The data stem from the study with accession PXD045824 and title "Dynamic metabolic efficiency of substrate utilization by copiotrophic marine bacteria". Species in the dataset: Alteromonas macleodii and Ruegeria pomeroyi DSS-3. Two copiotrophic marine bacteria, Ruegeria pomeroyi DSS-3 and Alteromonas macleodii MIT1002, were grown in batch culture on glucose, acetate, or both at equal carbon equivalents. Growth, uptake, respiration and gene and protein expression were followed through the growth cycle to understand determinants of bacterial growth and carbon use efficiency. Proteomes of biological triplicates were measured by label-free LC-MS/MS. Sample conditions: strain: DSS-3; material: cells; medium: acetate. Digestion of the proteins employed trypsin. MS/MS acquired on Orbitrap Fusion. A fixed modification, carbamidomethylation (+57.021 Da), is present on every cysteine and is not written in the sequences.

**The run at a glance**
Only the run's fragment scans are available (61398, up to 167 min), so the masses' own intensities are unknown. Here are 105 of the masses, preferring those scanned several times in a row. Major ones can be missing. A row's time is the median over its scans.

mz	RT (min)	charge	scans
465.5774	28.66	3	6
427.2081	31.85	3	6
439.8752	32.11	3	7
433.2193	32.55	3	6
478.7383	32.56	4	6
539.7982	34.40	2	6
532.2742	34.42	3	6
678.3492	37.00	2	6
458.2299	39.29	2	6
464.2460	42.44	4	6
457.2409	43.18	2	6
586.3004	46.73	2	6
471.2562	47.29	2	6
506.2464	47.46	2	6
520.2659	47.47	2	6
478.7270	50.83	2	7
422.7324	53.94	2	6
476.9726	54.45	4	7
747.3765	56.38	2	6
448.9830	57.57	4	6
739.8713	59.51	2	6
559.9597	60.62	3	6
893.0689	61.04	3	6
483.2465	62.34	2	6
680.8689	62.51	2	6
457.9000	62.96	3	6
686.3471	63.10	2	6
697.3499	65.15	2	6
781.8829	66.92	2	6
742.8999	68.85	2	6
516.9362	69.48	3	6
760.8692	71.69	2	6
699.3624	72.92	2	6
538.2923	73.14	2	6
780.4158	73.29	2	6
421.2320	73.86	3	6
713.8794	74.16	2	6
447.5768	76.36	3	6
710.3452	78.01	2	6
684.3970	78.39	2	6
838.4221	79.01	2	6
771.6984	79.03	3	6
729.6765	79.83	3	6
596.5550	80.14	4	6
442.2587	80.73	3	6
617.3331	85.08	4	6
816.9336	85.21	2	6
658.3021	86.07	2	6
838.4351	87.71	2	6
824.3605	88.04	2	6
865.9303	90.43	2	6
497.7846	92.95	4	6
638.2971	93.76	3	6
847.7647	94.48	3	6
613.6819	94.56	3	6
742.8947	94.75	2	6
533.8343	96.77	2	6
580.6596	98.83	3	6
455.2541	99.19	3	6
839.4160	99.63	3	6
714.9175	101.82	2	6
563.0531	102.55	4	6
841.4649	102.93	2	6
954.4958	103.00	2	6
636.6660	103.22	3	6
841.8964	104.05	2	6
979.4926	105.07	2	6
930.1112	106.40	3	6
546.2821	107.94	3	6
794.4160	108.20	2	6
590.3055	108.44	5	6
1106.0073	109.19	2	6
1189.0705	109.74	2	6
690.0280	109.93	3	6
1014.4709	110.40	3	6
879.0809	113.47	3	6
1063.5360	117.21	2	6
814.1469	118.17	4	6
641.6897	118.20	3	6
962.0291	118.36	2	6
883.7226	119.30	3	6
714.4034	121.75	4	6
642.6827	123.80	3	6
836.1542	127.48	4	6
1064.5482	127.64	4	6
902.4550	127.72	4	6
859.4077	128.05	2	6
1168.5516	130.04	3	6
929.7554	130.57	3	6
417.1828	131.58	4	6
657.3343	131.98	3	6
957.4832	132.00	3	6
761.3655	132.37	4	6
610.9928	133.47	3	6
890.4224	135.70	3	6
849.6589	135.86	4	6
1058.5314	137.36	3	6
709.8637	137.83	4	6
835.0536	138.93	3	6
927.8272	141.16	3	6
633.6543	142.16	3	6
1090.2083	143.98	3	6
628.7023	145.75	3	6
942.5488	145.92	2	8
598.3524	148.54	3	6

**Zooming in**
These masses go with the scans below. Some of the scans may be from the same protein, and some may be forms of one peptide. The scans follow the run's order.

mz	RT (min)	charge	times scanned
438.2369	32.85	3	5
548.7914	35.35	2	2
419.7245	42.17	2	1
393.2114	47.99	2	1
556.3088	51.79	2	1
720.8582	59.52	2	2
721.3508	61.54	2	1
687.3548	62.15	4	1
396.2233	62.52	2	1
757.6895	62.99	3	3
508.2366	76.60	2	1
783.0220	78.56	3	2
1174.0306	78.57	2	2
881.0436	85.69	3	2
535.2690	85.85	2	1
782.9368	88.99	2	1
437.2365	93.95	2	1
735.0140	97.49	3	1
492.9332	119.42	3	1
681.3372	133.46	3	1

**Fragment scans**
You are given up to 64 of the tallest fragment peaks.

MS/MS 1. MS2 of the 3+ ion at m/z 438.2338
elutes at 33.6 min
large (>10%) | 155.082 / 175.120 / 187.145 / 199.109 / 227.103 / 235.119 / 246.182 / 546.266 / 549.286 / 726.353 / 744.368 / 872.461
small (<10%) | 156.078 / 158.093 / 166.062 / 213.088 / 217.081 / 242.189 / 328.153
Plausible peptides:
#1 PETLKPTQQDR | 0.99
Annotated peaks: 744.368 is y6, 175.120 is y1, 199.109 is a2, 227.103 is b2, 872.461 is y7, 546.266 is y4, 726.353 is y6-H2O, 158.093 is y1-NH3, 242.189 is int. LK, 328.153 is b3

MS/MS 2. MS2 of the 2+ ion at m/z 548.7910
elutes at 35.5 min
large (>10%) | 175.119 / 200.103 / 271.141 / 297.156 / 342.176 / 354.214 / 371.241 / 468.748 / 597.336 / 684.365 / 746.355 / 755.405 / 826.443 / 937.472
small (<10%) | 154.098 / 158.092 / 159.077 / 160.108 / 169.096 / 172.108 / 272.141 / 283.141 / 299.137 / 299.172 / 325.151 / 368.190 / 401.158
Plausible peptides:
#1 AAQAASPEPVR | 0.99
Annotated peaks: 755.405 is y7, 826.443 is y8, 684.365 is y6, 597.336 is y5, 271.141 is b3, 371.241 is y3, 468.748 is y9-H2O^2+, 342.176 is b4, 200.103 is int. AQ, 175.119 is y1, 354.214 is y3-NH3, 937.472 is y9-NH3, 299.172 is y5^2+, 172.108 is int. AQ-CO, 325.151 is b4-NH3, 158.092 is y1-NH3, 159.077 is int. AS

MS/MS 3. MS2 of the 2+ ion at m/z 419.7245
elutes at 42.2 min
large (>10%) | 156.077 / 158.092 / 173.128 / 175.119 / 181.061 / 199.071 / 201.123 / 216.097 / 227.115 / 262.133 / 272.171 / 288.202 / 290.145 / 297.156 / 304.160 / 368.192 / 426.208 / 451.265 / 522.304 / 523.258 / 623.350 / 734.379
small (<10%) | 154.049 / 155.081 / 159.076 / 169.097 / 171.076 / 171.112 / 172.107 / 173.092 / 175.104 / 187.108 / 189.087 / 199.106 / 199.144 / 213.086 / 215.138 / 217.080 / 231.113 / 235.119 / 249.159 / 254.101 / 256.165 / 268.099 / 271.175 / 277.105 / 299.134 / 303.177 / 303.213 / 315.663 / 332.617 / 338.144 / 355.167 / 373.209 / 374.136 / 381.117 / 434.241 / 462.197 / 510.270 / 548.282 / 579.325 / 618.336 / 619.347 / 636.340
Plausible peptides:
#1 SQTAYLR | 0.99
Annotated peaks: 623.350 is y5, 175.119 is y1, 216.097 is b2, 522.304 is y4, 451.265 is y3, 734.379 is y6-NH3, 158.092 is y1-NH3, 199.071 is b2-NH3, 288.202 is y2, 271.175 is y2-NH3, 299.134 is b3-H2O, 434.241 is y3-NH3

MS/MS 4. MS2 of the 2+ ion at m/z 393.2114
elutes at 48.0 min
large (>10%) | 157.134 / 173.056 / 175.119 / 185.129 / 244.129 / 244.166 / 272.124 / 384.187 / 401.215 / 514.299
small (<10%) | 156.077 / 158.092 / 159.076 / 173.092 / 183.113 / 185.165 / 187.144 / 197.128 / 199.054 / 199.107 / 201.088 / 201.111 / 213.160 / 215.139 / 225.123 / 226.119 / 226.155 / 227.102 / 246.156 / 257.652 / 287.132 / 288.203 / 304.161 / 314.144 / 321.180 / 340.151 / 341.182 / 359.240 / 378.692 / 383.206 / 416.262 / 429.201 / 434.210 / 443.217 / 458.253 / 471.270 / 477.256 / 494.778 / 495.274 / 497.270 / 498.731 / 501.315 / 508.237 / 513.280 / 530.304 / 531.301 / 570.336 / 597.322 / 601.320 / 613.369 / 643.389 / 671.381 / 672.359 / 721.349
Plausible peptides:
#1 DGVIPER | 0.99
Annotated peaks: 401.215 is y3, 514.299 is y4, 175.119 is y1, 272.124 is b3, 244.129 is a3, 384.187 is y3-NH3, 173.056 is b2, 227.102 is int. PE, 613.369 is y5, 185.165 is int. VI-CO, 158.092 is y1-NH3, 304.161 is y2, 199.107 is int. PE-CO, 497.270 is y4-NH3, 383.206 is y3-H2O, 213.160 is int. VI, 287.132 is y2-NH3, 257.652 is y4^2+

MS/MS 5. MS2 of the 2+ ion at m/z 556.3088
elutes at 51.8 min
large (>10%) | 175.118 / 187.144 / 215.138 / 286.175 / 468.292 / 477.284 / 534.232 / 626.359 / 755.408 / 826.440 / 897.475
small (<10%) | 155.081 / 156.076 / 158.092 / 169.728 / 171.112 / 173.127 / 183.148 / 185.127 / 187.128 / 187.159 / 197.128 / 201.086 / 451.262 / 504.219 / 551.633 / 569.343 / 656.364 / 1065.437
Plausible peptides:
#1 TLAAEGTPPVR | 0.99
Annotated peaks: 187.144 is a2, 215.138 is b2, 897.475 is y9, 626.359 is y6, 175.118 is y1, 826.440 is y8, 755.408 is y7, 468.292 is y4, 286.175 is b3, 451.262 is y4-NH3, 197.128 is b2-H2O, 158.092 is y1-NH3, 201.086 is int. AE, 569.343 is y5, 185.127 is int. LA

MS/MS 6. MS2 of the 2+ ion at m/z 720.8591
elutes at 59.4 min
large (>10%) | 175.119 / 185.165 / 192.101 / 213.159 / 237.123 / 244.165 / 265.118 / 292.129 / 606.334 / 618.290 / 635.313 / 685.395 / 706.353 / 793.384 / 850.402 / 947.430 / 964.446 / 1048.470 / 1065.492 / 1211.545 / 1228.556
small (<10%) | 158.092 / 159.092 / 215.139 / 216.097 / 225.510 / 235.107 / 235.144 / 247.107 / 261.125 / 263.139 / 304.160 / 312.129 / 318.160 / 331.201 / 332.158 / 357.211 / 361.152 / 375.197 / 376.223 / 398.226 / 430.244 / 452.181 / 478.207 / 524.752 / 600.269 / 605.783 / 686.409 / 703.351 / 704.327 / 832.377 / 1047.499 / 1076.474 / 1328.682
Plausible peptides:
#1 IVYTNGSAPYAER | 0.99
Annotated peaks: 185.165 is a2, 213.159 is b2, 964.446 is y9, 1228.556 is y11, 635.313 is y5, 1065.492 is y10, 850.402 is y8, 706.353 is y6, 237.123 is int. YT-CO, 175.119 is y1, 793.384 is y7, 265.118 is int. YT, 1048.470 is y10-NH3, 618.290 is y5-NH3, 376.223 is b3, 375.197 is y3, 216.097 is int. TN, 304.160 is y2, 235.144 is int. VY-CO, 263.139 is int. VY, 247.107 is int. YT-H2O, 332.158 is int. APY, 235.107 is int. YA, 158.092 is y1-NH3

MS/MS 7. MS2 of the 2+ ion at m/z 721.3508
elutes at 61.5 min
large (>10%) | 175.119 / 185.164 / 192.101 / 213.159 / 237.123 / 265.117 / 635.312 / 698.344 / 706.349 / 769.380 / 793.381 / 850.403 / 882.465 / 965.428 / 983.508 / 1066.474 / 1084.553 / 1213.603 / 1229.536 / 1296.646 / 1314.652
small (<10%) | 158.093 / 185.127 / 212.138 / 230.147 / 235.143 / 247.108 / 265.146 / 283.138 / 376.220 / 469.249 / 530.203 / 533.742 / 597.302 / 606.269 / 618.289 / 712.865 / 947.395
Compared with scan 6, this peptide measures about 0.98 Da heavier. Recurring here: that scan's b2, b3, y1, y5, y6, y7 and y8. Moved by the same mass: that scan's y9 to 965.428, y10 to 1066.474, y11 to 1229.536.
Plausible peptides:
#1 IVYTN[Deamidated]GSAPYAER | 0.99
Annotated peaks: 965.428 is y9, 185.164 is a2, 1066.474 is y10, 850.403 is y8, 213.159 is b2, 635.312 is y5, 1229.536 is y11, 175.119 is y1, 237.123 is int. YT-CO, 793.381 is y7, 265.117 is int. YT, 706.349 is y6, 618.289 is y5-NH3, 533.742 is y10^2+, 606.269 is y11-H2O^2+, 247.108 is int. YT-H2O, 376.220 is b3, 158.093 is y1-NH3

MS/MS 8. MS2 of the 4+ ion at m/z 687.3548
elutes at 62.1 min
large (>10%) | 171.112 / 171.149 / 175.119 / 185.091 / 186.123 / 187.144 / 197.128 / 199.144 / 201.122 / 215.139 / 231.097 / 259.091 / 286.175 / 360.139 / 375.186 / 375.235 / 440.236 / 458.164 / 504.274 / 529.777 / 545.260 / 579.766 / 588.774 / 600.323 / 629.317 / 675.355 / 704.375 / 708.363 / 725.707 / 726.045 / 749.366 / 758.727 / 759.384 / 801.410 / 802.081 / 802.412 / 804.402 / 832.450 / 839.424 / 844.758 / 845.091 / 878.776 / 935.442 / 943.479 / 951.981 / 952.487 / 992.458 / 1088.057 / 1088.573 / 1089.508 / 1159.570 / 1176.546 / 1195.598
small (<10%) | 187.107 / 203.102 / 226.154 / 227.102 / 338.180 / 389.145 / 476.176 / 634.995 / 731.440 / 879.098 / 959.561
Plausible peptides:
#1 LTEEVSGKPLERPDHPEQTVEVTR | 0.90
Annotated peaks: 952.487 is y16^2+ iso1, 951.981 is y16^2+, 845.091 is y22^3+ iso1, 175.119 is y1, 726.045 is y19^3+ iso1, 187.144 is a2, 215.139 is b2, 1195.598 is y10, 708.363 is int. PLERPD, 197.128 is b2-H2O, 832.450 is y7, 360.139 is int. TEE, 529.777 is y9^2+, 844.758 is y22^3+, 504.274 is y4, 725.707 is y19^3+, 1088.057 is y19^2+, 758.727 is y20^3+, 375.235 is y3, 943.479 is y8-H2O, 634.995 is y16^3+
Looks chimeric with: VVSPGMESHLYR, charge 2, m/z 687.84; its peaks: 199.144 is b2, 286.175 is b3, 338.180 is y2, 675.355 is y5, 804.402 is y6, 935.442 is y7, 992.458 is y8, 1089.508 is y9, 1176.546 is y10

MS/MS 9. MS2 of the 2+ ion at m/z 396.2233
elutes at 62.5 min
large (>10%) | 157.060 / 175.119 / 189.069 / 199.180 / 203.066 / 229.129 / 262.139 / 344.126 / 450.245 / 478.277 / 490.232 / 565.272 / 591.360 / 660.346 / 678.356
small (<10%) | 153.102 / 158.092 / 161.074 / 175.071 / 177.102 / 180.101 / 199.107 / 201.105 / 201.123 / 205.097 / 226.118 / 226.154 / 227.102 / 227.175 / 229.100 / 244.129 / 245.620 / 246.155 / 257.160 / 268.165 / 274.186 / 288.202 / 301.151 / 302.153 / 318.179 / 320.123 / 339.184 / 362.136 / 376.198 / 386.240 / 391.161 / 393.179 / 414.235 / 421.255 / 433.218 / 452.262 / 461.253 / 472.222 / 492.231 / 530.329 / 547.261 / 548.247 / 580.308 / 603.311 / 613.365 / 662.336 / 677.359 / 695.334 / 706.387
Plausible peptides:
#1 IIDGFAR | 0.99
Annotated peaks: 565.272 is y5, 450.245 is y4, 199.180 is a2, 175.119 is y1, 678.356 is y6, 660.346 is y6-H2O, 229.129 is y2-NH3, 320.123 is int. DGF, 158.092 is y1-NH3, 227.175 is b2, 548.247 is y5-NH3, 205.097 is int. GF, 177.102 is int. GF-CO, 433.218 is y4-NH3, 246.155 is y2, 391.161 is int. DGFA, 547.261 is y5-H2O, 376.198 is y3-NH3
Looks chimeric with: KGDIVMDKDEYIR, charge 4, m/z 396.20; its peaks: 288.202 is y2, 301.151 is b3, 414.235 is b4, 580.308 is y4, 695.334 is y5

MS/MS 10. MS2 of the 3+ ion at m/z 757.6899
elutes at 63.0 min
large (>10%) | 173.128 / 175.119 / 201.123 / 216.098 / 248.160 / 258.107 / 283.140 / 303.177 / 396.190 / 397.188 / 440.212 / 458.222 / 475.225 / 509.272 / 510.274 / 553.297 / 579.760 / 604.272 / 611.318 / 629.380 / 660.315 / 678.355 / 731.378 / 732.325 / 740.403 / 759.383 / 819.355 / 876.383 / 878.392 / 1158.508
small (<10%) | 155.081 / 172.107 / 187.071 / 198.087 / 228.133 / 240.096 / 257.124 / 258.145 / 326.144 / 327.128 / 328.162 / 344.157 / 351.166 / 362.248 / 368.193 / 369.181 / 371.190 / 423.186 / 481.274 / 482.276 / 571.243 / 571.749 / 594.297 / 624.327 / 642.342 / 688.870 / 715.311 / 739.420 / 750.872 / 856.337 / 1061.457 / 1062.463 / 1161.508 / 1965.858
Plausible peptides:
#1 SLGEALAQQSQPGQGSQEGDQR | 0.99
Annotated peaks: 303.177 is y2, 1158.508 is y11, 579.760 is y11^2+, 876.383 is y8, 173.128 is a2, 283.140 is int. QPG, 475.225 is y4, 819.355 is y7, 201.123 is b2, 175.119 is y1, 440.212 is b5-H2O, 604.272 is y5, 258.107 is int. QE, 732.325 is y6, 216.098 is int. QS, 458.222 is b5, 553.297 is b6-H2O, 328.162 is int. AQQ, 187.071 is int. GE, 257.124 is int. QQ, 240.096 is int. QE-H2O, 344.157 is int. QQS, 571.749 is y11-NH3^2+ iso1, 571.243 is y11-NH3^2+, 371.190 is int. LGEA, 1062.463 is y10 iso1, 155.081 is int. PG, 1061.457 is y10, 624.327 is b7-H2O, 198.087 is int. QS-H2O, 326.144 is int. QQS-H2O, 642.342 is b7, 258.145 is b3, 369.181 is b4-H2O

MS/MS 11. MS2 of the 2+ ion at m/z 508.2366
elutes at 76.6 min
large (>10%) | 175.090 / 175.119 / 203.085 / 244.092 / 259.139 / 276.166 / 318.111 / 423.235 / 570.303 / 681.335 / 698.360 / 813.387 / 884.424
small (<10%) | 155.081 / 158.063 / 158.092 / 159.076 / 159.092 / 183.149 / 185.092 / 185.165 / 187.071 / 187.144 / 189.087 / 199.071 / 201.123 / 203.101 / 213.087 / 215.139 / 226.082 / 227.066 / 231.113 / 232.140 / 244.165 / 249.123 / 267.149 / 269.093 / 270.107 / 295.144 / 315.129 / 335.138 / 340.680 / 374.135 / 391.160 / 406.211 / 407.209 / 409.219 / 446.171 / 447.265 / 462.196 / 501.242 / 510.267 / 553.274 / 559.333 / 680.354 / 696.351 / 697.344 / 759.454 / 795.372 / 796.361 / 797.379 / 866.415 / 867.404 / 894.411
Plausible peptides:
#1 MADQFFTR | 0.99
Annotated peaks: 813.387 is y6, 175.090 is a2, 884.424 is y7, 698.360 is y5, 570.303 is y4, 423.235 is y3, 203.085 is b2, 175.119 is y1, 681.335 is y5-NH3, 244.092 is int. DQ, 276.166 is y2, 318.111 is b3, 259.139 is y2-NH3, 315.129 is int. ADQ, 391.160 is int. DQF, 406.211 is y3-NH3, 796.361 is y6-NH3, 158.092 is y1-NH3, 680.354 is y5-H2O, 187.071 is int. AD, 867.404 is y7-NH3, 340.680 is y5-H2O^2+, 553.274 is y4-NH3, 249.123 is int. FT, 866.415 is y7-H2O, 462.196 is int. ADQF, 267.149 is int. FF-CO, 159.076 is int. AD-CO, 795.372 is y6-H2O, 231.113 is int. FT-H2O, 295.144 is int. FF, 446.171 is b4

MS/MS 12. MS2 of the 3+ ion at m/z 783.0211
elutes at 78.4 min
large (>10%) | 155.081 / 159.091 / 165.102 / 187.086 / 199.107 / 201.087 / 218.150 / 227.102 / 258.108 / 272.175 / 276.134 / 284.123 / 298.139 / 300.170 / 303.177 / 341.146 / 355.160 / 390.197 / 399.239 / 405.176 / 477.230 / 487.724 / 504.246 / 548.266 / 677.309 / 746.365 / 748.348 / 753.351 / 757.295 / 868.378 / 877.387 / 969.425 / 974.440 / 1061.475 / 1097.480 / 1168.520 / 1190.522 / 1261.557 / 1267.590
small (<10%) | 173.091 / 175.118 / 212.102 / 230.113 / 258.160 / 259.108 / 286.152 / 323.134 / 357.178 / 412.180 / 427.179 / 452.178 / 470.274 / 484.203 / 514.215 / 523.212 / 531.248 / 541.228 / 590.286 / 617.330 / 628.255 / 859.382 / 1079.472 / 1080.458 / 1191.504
Plausible peptides:
#1 FQEVLEGPGEAESPEAEASGDAK | 0.99
Annotated peaks: 974.440 is y10, 276.134 is b2, 1061.475 is y11, 405.176 is b3, 748.348 is y8, 284.123 is int. EGP, 218.150 is y2, 487.724 is y10^2+, 548.266 is y6, 477.230 is y5, 341.146 is int. EGPG, 504.246 is b4, 1190.522 is y12, 677.309 is y7, 258.108 is int. GEA, 1261.557 is y13, 187.086 is y4-NH3^2+, 355.160 is int. PGEA, 390.197 is y4, 877.387 is y9, 298.139 is int. PEA, 746.365 is b6, 259.108 is b2-NH3, 230.113 is y5-H2O^2+, 357.178 is int. QEV, 427.179 is int. PEAE, 617.330 is b5, 484.203 is int. PGEAE, 212.102 is int. GPG, 859.382 is y9-H2O
Looks chimeric with: LWVAQTDYTADQR, charge 2, m/z 783.88; its peaks: 175.118 is y1, 300.170 is b2, 303.177 is y2, 399.239 is b3, 470.274 is b4, 590.286 is y5, 753.351 is y6, 868.378 is y7, 969.425 is y8, 1097.480 is y9, 1168.520 is y10, 1267.590 is y11

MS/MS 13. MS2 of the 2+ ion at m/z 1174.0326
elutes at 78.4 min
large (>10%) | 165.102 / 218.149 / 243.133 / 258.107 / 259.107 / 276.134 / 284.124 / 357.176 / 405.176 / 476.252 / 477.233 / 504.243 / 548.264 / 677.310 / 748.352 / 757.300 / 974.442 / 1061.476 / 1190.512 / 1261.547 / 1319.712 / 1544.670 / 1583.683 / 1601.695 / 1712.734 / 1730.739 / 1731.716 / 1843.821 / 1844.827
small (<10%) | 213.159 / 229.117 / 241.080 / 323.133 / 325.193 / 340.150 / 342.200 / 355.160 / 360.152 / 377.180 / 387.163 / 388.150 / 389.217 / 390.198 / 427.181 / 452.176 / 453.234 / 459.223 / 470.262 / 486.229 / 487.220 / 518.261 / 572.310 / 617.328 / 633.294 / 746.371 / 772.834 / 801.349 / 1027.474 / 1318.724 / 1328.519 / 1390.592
Same neutral mass as scan 12, in a different charge state and at about the same time. Shared peaks include that scan's y5, y6, y7, y8, y10, y11, y12 and y13.
Plausible peptides:
#1 FQEVLEGPGEAESPEAEASGDAK | 0.99
Annotated peaks: 405.176 is b3, 1601.695 is y17, 276.134 is b2, 974.442 is y10, 1544.670 is y16, 504.243 is b4, 1061.476 is y11, 1261.547 is y13, 1730.739 is y18, 1844.827 is y19 iso1, 548.264 is y6, 218.149 is y2, 1190.512 is y12, 259.107 is b2-NH3, 258.107 is int. QE, 477.233 is y5, 357.176 is int. QEV, 1712.734 is y18-H2O, 748.352 is y8, 1843.821 is y19, 677.310 is y7, 284.124 is int. EGP, 243.133 is int. LE, 1583.683 is y17-H2O, 476.252 is a4, 388.150 is b3-NH3, 772.834 is y16^2+, 617.328 is b5, 801.349 is y17^2+, 1390.592 is y14, 390.198 is y4, 746.371 is b6, 342.200 is int. EVL, 487.220 is b4-NH3, 355.160 is int. PGEA, 486.229 is b4-H2O, 387.163 is b3-H2O, 1027.474 is y21-H2O^2+, 377.180 is a3, 470.262 is int. QEVL, 459.223 is y5-H2O, 229.117 is int. EV, 427.181 is int. PEAE, 213.159 is int. VL

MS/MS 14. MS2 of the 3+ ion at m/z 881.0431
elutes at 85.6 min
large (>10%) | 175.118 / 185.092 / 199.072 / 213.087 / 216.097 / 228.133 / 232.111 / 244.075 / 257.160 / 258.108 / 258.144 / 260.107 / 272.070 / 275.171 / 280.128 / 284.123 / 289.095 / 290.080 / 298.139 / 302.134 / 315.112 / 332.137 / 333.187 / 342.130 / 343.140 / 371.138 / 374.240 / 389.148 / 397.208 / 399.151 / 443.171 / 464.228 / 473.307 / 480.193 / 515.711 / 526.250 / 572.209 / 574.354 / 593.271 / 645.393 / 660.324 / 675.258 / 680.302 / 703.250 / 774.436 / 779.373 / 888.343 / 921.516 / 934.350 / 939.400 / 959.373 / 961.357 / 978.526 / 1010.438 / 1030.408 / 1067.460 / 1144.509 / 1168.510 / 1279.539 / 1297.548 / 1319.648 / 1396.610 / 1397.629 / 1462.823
Plausible peptides:
#1 ECVPGCQEMSGSPDEGFEATVVQK | 0.99
Annotated peaks: 290.080 is b2, 572.209 is int. PGCQE, 272.070 is b2-H2O, 284.123 is int. EAT-H2O, 1319.648 is y12, 374.240 is y3, 660.324 is y12^2+, 978.526 is y9, 389.148 is b3, 774.436 is y7, 645.393 is y6, 703.250 is b6, 275.171 is y2, 574.354 is y5, 443.171 is int. PGCQ, 342.130 is int. PDE, 473.307 is y4, 258.144 is y2-NH3, 371.138 is b3-H2O, 675.258 is a6, 399.151 is int. PDEG, 257.160 is y2-H2O, 315.112 is int. PGC, 302.134 is int. EAT

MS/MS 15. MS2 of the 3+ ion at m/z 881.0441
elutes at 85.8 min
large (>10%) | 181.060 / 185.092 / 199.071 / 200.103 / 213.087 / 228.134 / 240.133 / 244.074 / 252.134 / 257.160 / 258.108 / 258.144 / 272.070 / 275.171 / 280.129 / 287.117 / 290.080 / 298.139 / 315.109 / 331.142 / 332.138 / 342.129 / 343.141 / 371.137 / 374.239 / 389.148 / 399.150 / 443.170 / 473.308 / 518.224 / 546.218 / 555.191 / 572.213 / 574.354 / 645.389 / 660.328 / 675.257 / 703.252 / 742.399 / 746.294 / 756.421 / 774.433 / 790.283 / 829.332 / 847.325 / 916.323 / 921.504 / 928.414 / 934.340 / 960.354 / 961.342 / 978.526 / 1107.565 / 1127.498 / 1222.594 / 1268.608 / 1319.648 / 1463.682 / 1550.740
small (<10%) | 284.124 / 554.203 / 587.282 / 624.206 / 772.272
The same precursor as scan 14 and at about the same time. Shared peaks include that scan's y3, y4, y5, y6, y7, y9, y12 and y12^2+.
Plausible peptides:
#1 ECVPGCQEMSGSPDEGFEATVVQK | 0.99
Annotated peaks: 290.080 is b2, 572.213 is int. PGCQE, 272.070 is b2-H2O, 1319.648 is y12, 374.239 is y3, 213.087 is int. PD, 389.148 is b3, 660.328 is y12^2+, 645.389 is y6, 774.433 is y7, 443.170 is int. PGCQ, 978.526 is y9, 342.129 is int. PDE, 703.252 is b6, 258.144 is y2-NH3, 275.171 is y2, 574.354 is y5, 473.308 is y4, 1107.565 is y10, 257.160 is y2-H2O, 315.109 is int. PGC, 371.137 is b3-H2O, 960.354 is b8, 921.504 is y8, 399.150 is int. PDEG, 1222.594 is y11, 185.092 is int. SP, 675.257 is a6, 228.134 is int. VQ, 1550.740 is y15, 546.218 is int. PDEGF, 258.108 is int. QE, 756.421 is y7-H2O

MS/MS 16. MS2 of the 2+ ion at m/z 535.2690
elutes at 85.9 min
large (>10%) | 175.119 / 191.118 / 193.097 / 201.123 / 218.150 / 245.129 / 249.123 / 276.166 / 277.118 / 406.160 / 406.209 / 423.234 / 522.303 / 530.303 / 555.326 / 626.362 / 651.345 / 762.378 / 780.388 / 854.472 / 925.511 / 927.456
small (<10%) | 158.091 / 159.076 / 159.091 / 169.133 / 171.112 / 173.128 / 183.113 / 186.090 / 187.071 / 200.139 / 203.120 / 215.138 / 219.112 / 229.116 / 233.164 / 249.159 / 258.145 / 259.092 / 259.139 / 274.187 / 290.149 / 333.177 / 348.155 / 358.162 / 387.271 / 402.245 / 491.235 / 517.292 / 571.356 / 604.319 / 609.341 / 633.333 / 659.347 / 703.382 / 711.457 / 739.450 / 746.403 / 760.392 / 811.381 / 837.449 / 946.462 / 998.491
Plausible peptides:
#1 AAFEEVFTR | 0.99
Annotated peaks: 651.345 is y5, 780.388 is y6, 522.303 is y4, 927.456 is y7, 249.123 is int. FT, 175.119 is y1, 423.234 is y3, 277.118 is int. FE, 191.118 is int. AF-CO, 762.378 is y6-H2O, 276.166 is y2, 201.123 is int. EV-CO, 406.160 is int. FEE, 406.209 is y3-NH3, 290.149 is b3, 259.139 is y2-NH3, 633.333 is y5-H2O, 491.235 is y8-NH3^2+, 219.112 is int. AF, 259.092 is int. EE, 158.091 is y1-NH3, 998.491 is y8, 229.116 is int. EV, 358.162 is int. EEV, 348.155 is int. AFE

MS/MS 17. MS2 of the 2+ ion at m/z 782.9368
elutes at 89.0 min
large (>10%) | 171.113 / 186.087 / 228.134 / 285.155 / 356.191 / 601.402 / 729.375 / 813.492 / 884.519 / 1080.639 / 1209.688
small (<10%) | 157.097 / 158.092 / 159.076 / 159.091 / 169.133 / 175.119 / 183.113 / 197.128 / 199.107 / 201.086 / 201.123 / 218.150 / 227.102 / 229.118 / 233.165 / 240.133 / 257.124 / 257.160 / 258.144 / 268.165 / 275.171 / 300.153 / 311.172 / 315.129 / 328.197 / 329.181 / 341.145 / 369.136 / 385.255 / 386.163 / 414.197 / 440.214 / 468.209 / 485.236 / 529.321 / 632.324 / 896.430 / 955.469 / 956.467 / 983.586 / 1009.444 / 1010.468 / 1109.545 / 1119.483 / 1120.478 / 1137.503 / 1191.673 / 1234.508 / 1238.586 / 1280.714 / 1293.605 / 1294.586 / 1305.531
Plausible peptides:
#1 VANAEPVAPDLVLTR | 0.99
Annotated peaks: 1080.639 is y10, 285.155 is b3, 186.087 is int. AN, 171.113 is b2, 601.402 is y5, 356.191 is b4, 884.519 is y8, 1209.688 is y11, 315.129 is int. NAE, 175.119 is y1, 257.124 is int. ANA, 197.128 is int. PV, 386.163 is int. ANAE, 199.107 is int. EP-CO, 227.102 is int. EP, 169.133 is int. PV-CO, 485.236 is b5, 201.123 is int. DL-CO, 268.165 is int. PVA, 983.586 is y9, 201.086 is int. AE, 1280.714 is y12, 328.197 is a4, 468.209 is b5-NH3, 257.160 is a3, 229.118 is int. DL, 1191.673 is y11-H2O, 158.092 is y1-NH3
Looks chimeric with: ASIGVQDFDDEIQK, charge 2, m/z 782.88; its peaks: 159.076 is b2, 275.171 is y2, 329.181 is b4, 632.324 is y5, 1009.444 is y8, 1137.503 is y9

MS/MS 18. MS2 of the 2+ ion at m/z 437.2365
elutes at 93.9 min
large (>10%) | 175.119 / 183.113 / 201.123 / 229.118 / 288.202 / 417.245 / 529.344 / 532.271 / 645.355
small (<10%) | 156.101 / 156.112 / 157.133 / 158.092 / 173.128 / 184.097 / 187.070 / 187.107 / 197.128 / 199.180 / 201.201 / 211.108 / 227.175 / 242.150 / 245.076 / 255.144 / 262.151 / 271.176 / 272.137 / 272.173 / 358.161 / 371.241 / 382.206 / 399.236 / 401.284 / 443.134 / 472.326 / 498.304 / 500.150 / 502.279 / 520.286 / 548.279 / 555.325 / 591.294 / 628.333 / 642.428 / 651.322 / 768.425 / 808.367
Plausible peptides:
#1 DLLDEIR | 0.99
Annotated peaks: 201.123 is a2, 645.355 is y5, 532.271 is y4, 175.119 is y1, 288.202 is y2, 229.118 is b2, 417.245 is y3, 271.176 is y2-NH3, 199.180 is int. LL-CO, 158.092 is y1-NH3, 358.161 is int. LDE, 245.076 is int. DE, 628.333 is y5-NH3, 227.175 is int. LL, 399.236 is y3-H2O, 211.108 is b2-H2O

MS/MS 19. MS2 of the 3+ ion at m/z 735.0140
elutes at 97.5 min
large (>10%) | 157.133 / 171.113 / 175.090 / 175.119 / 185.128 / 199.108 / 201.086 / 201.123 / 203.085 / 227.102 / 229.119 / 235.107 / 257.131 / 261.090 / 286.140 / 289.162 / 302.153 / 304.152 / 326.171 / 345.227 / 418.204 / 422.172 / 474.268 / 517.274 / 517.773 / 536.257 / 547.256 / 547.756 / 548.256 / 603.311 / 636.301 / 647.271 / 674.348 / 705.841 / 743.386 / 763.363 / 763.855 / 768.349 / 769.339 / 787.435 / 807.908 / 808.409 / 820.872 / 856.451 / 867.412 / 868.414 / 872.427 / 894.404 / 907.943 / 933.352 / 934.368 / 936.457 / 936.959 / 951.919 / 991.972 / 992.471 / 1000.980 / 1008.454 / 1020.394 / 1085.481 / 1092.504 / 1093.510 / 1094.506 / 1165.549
Plausible peptides:
#1 AMEGAEEALRENDLAEAIDR | 0.99
Annotated peaks: 936.959 is y17^2+ iso1, 175.090 is a2, 1000.980 is y18^2+, 175.119 is y1, 936.457 is y17^2+, 203.085 is b2, 674.348 is y6, 808.409 is y14^2+ iso1, 787.435 is y7, 872.427 is y15^2+, 992.471 is y18-NH3^2+, 743.386 is y13^2+, 807.908 is y14^2+, 603.311 is y5, 474.268 is y4, 991.972 is y18-H2O^2+, 907.943 is y16^2+

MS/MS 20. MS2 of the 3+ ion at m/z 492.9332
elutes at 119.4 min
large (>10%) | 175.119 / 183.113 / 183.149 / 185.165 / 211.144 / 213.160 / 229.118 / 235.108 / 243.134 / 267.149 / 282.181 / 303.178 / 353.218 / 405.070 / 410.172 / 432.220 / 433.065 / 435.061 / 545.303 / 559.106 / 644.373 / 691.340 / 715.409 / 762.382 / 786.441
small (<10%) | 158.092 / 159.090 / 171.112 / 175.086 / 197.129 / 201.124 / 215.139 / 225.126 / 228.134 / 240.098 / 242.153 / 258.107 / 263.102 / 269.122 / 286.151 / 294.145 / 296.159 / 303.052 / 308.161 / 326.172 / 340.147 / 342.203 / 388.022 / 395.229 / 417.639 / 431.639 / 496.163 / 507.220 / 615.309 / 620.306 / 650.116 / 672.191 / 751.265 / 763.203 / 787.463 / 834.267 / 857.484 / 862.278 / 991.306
Plausible peptides:
#1 FFDPLAAAVIEQR | 0.99
Annotated peaks: 545.303 is y4, 303.178 is y2, 432.220 is y3, 175.119 is y1, 644.373 is y5, 691.340 is b6, 282.181 is int. PLA, 235.108 is int. FD-CO, 185.165 is int. VI-CO, 211.144 is int. PL, 243.134 is int. IE, 183.149 is int. PL-CO, 715.409 is y6, 786.441 is y7, 410.172 is b3, 762.382 is b7, 267.149 is a2, 213.160 is int. VI, 353.218 is int. PLAA, 326.172 is int. DPL, 620.306 is b5, 158.092 is y1-NH3, 286.151 is y2-NH3, 215.139 is int. IE-CO, 240.098 is int. EQ-H2O, 857.484 is y8, 507.220 is b4, 342.203 is int. VIE, 258.107 is int. EQ, 263.102 is int. FD, 171.112 is int. AV

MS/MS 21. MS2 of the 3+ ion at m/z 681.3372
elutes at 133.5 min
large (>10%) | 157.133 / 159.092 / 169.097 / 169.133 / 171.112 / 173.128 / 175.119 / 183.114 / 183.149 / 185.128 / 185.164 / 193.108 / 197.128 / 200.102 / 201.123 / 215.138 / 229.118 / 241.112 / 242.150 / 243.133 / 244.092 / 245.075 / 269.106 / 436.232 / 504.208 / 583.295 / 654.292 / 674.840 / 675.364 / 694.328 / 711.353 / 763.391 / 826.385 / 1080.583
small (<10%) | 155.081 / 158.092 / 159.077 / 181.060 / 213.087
Plausible peptides: no reliable match

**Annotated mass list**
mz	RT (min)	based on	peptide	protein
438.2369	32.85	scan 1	PETLKPTQQDR	Transcriptional regulator, TetR family (Q5LVW9)
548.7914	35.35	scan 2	AAQAASPEPVR	Transcriptional regulator, TetR family (Q5LVW9)
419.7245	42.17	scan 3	SQTAYLR	TIGR02302 family protein (Q5LXB7)
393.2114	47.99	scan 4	DGVIPER	Pyrimidine 5'-nucleotidase (Q5LTN9)
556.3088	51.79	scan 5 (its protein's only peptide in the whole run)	TLAAEGTPPVR	Adenylate/guanylate cyclase (Q5LV01) (rests on one peptide)
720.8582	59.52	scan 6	IVYTNGSAPYAER	Pyrimidine 5'-nucleotidase (Q5LTN9)
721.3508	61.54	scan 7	IVYTN[Deamidated]GSAPYAER	Pyrimidine 5'-nucleotidase (Q5LTN9)
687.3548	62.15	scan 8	LTEEVSGKPLERPDHPEQTVEVTR	TIGR02302 family protein (Q5LXB7)
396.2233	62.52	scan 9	IIDGFAR	coxG
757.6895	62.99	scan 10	SLGEALAQQSQPGQGSQEGDQR	TIGR02302 family protein (Q5LXB7)
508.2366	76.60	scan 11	MADQFFTR	coxG
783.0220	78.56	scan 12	FQEVLEGPGEAESPEAEASGDAK	coxG
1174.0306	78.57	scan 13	FQEVLEGPGEAESPEAEASGDAK	coxG
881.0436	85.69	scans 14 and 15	ECVPGCQEMSGSPDEGFEATVVQK	coxG
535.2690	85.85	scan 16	AAFEEVFTR	Pyrimidine 5'-nucleotidase (Q5LTN9)
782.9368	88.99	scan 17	VANAEPVAPDLVLTR	TIGR02302 family protein (Q5LXB7)
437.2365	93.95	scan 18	DLLDEIR	TIGR02302 family protein (Q5LXB7)
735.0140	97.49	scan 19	AMEGAEEALRENDLAEAIDR	TIGR02302 family protein (Q5LXB7)
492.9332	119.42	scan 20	FFDPLAAAVIEQR	TIGR02302 family protein (Q5LXB7)
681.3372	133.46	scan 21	unassigned	-

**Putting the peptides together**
- Scans 1 and 2: 2 peptides of Transcriptional regulator, TetR family (SPO0576, Q5LVW9). These scans cover residues 2-12 and 83-93 of its 209 residues.
- Scans 3, 8, 10, 17, 18, 19 and 20: 7 peptides of TIGR02302 family protein (SPO0335, Q5LXB7). These scans cover residues 133-147, 238-261, 404-416, 446-452, 734-753, 767-788 and 823-829 of its 852 residues.
- Scans 4, 6, 7 and 16: 3 peptides of Pyrimidine 5'-nucleotidase (SPO1374, Q5LTN9). These scans cover residues 109-121 and 150-165 of its 214 residues.
- Scans 9, 11, 12, 13, 14 and 15: 4 peptides of Carbon monoxide dehydrogenase operon G protein (coxG, Q5LT97). These scans cover residues 28-51, 125-131 and 133-163 of its 174 residues.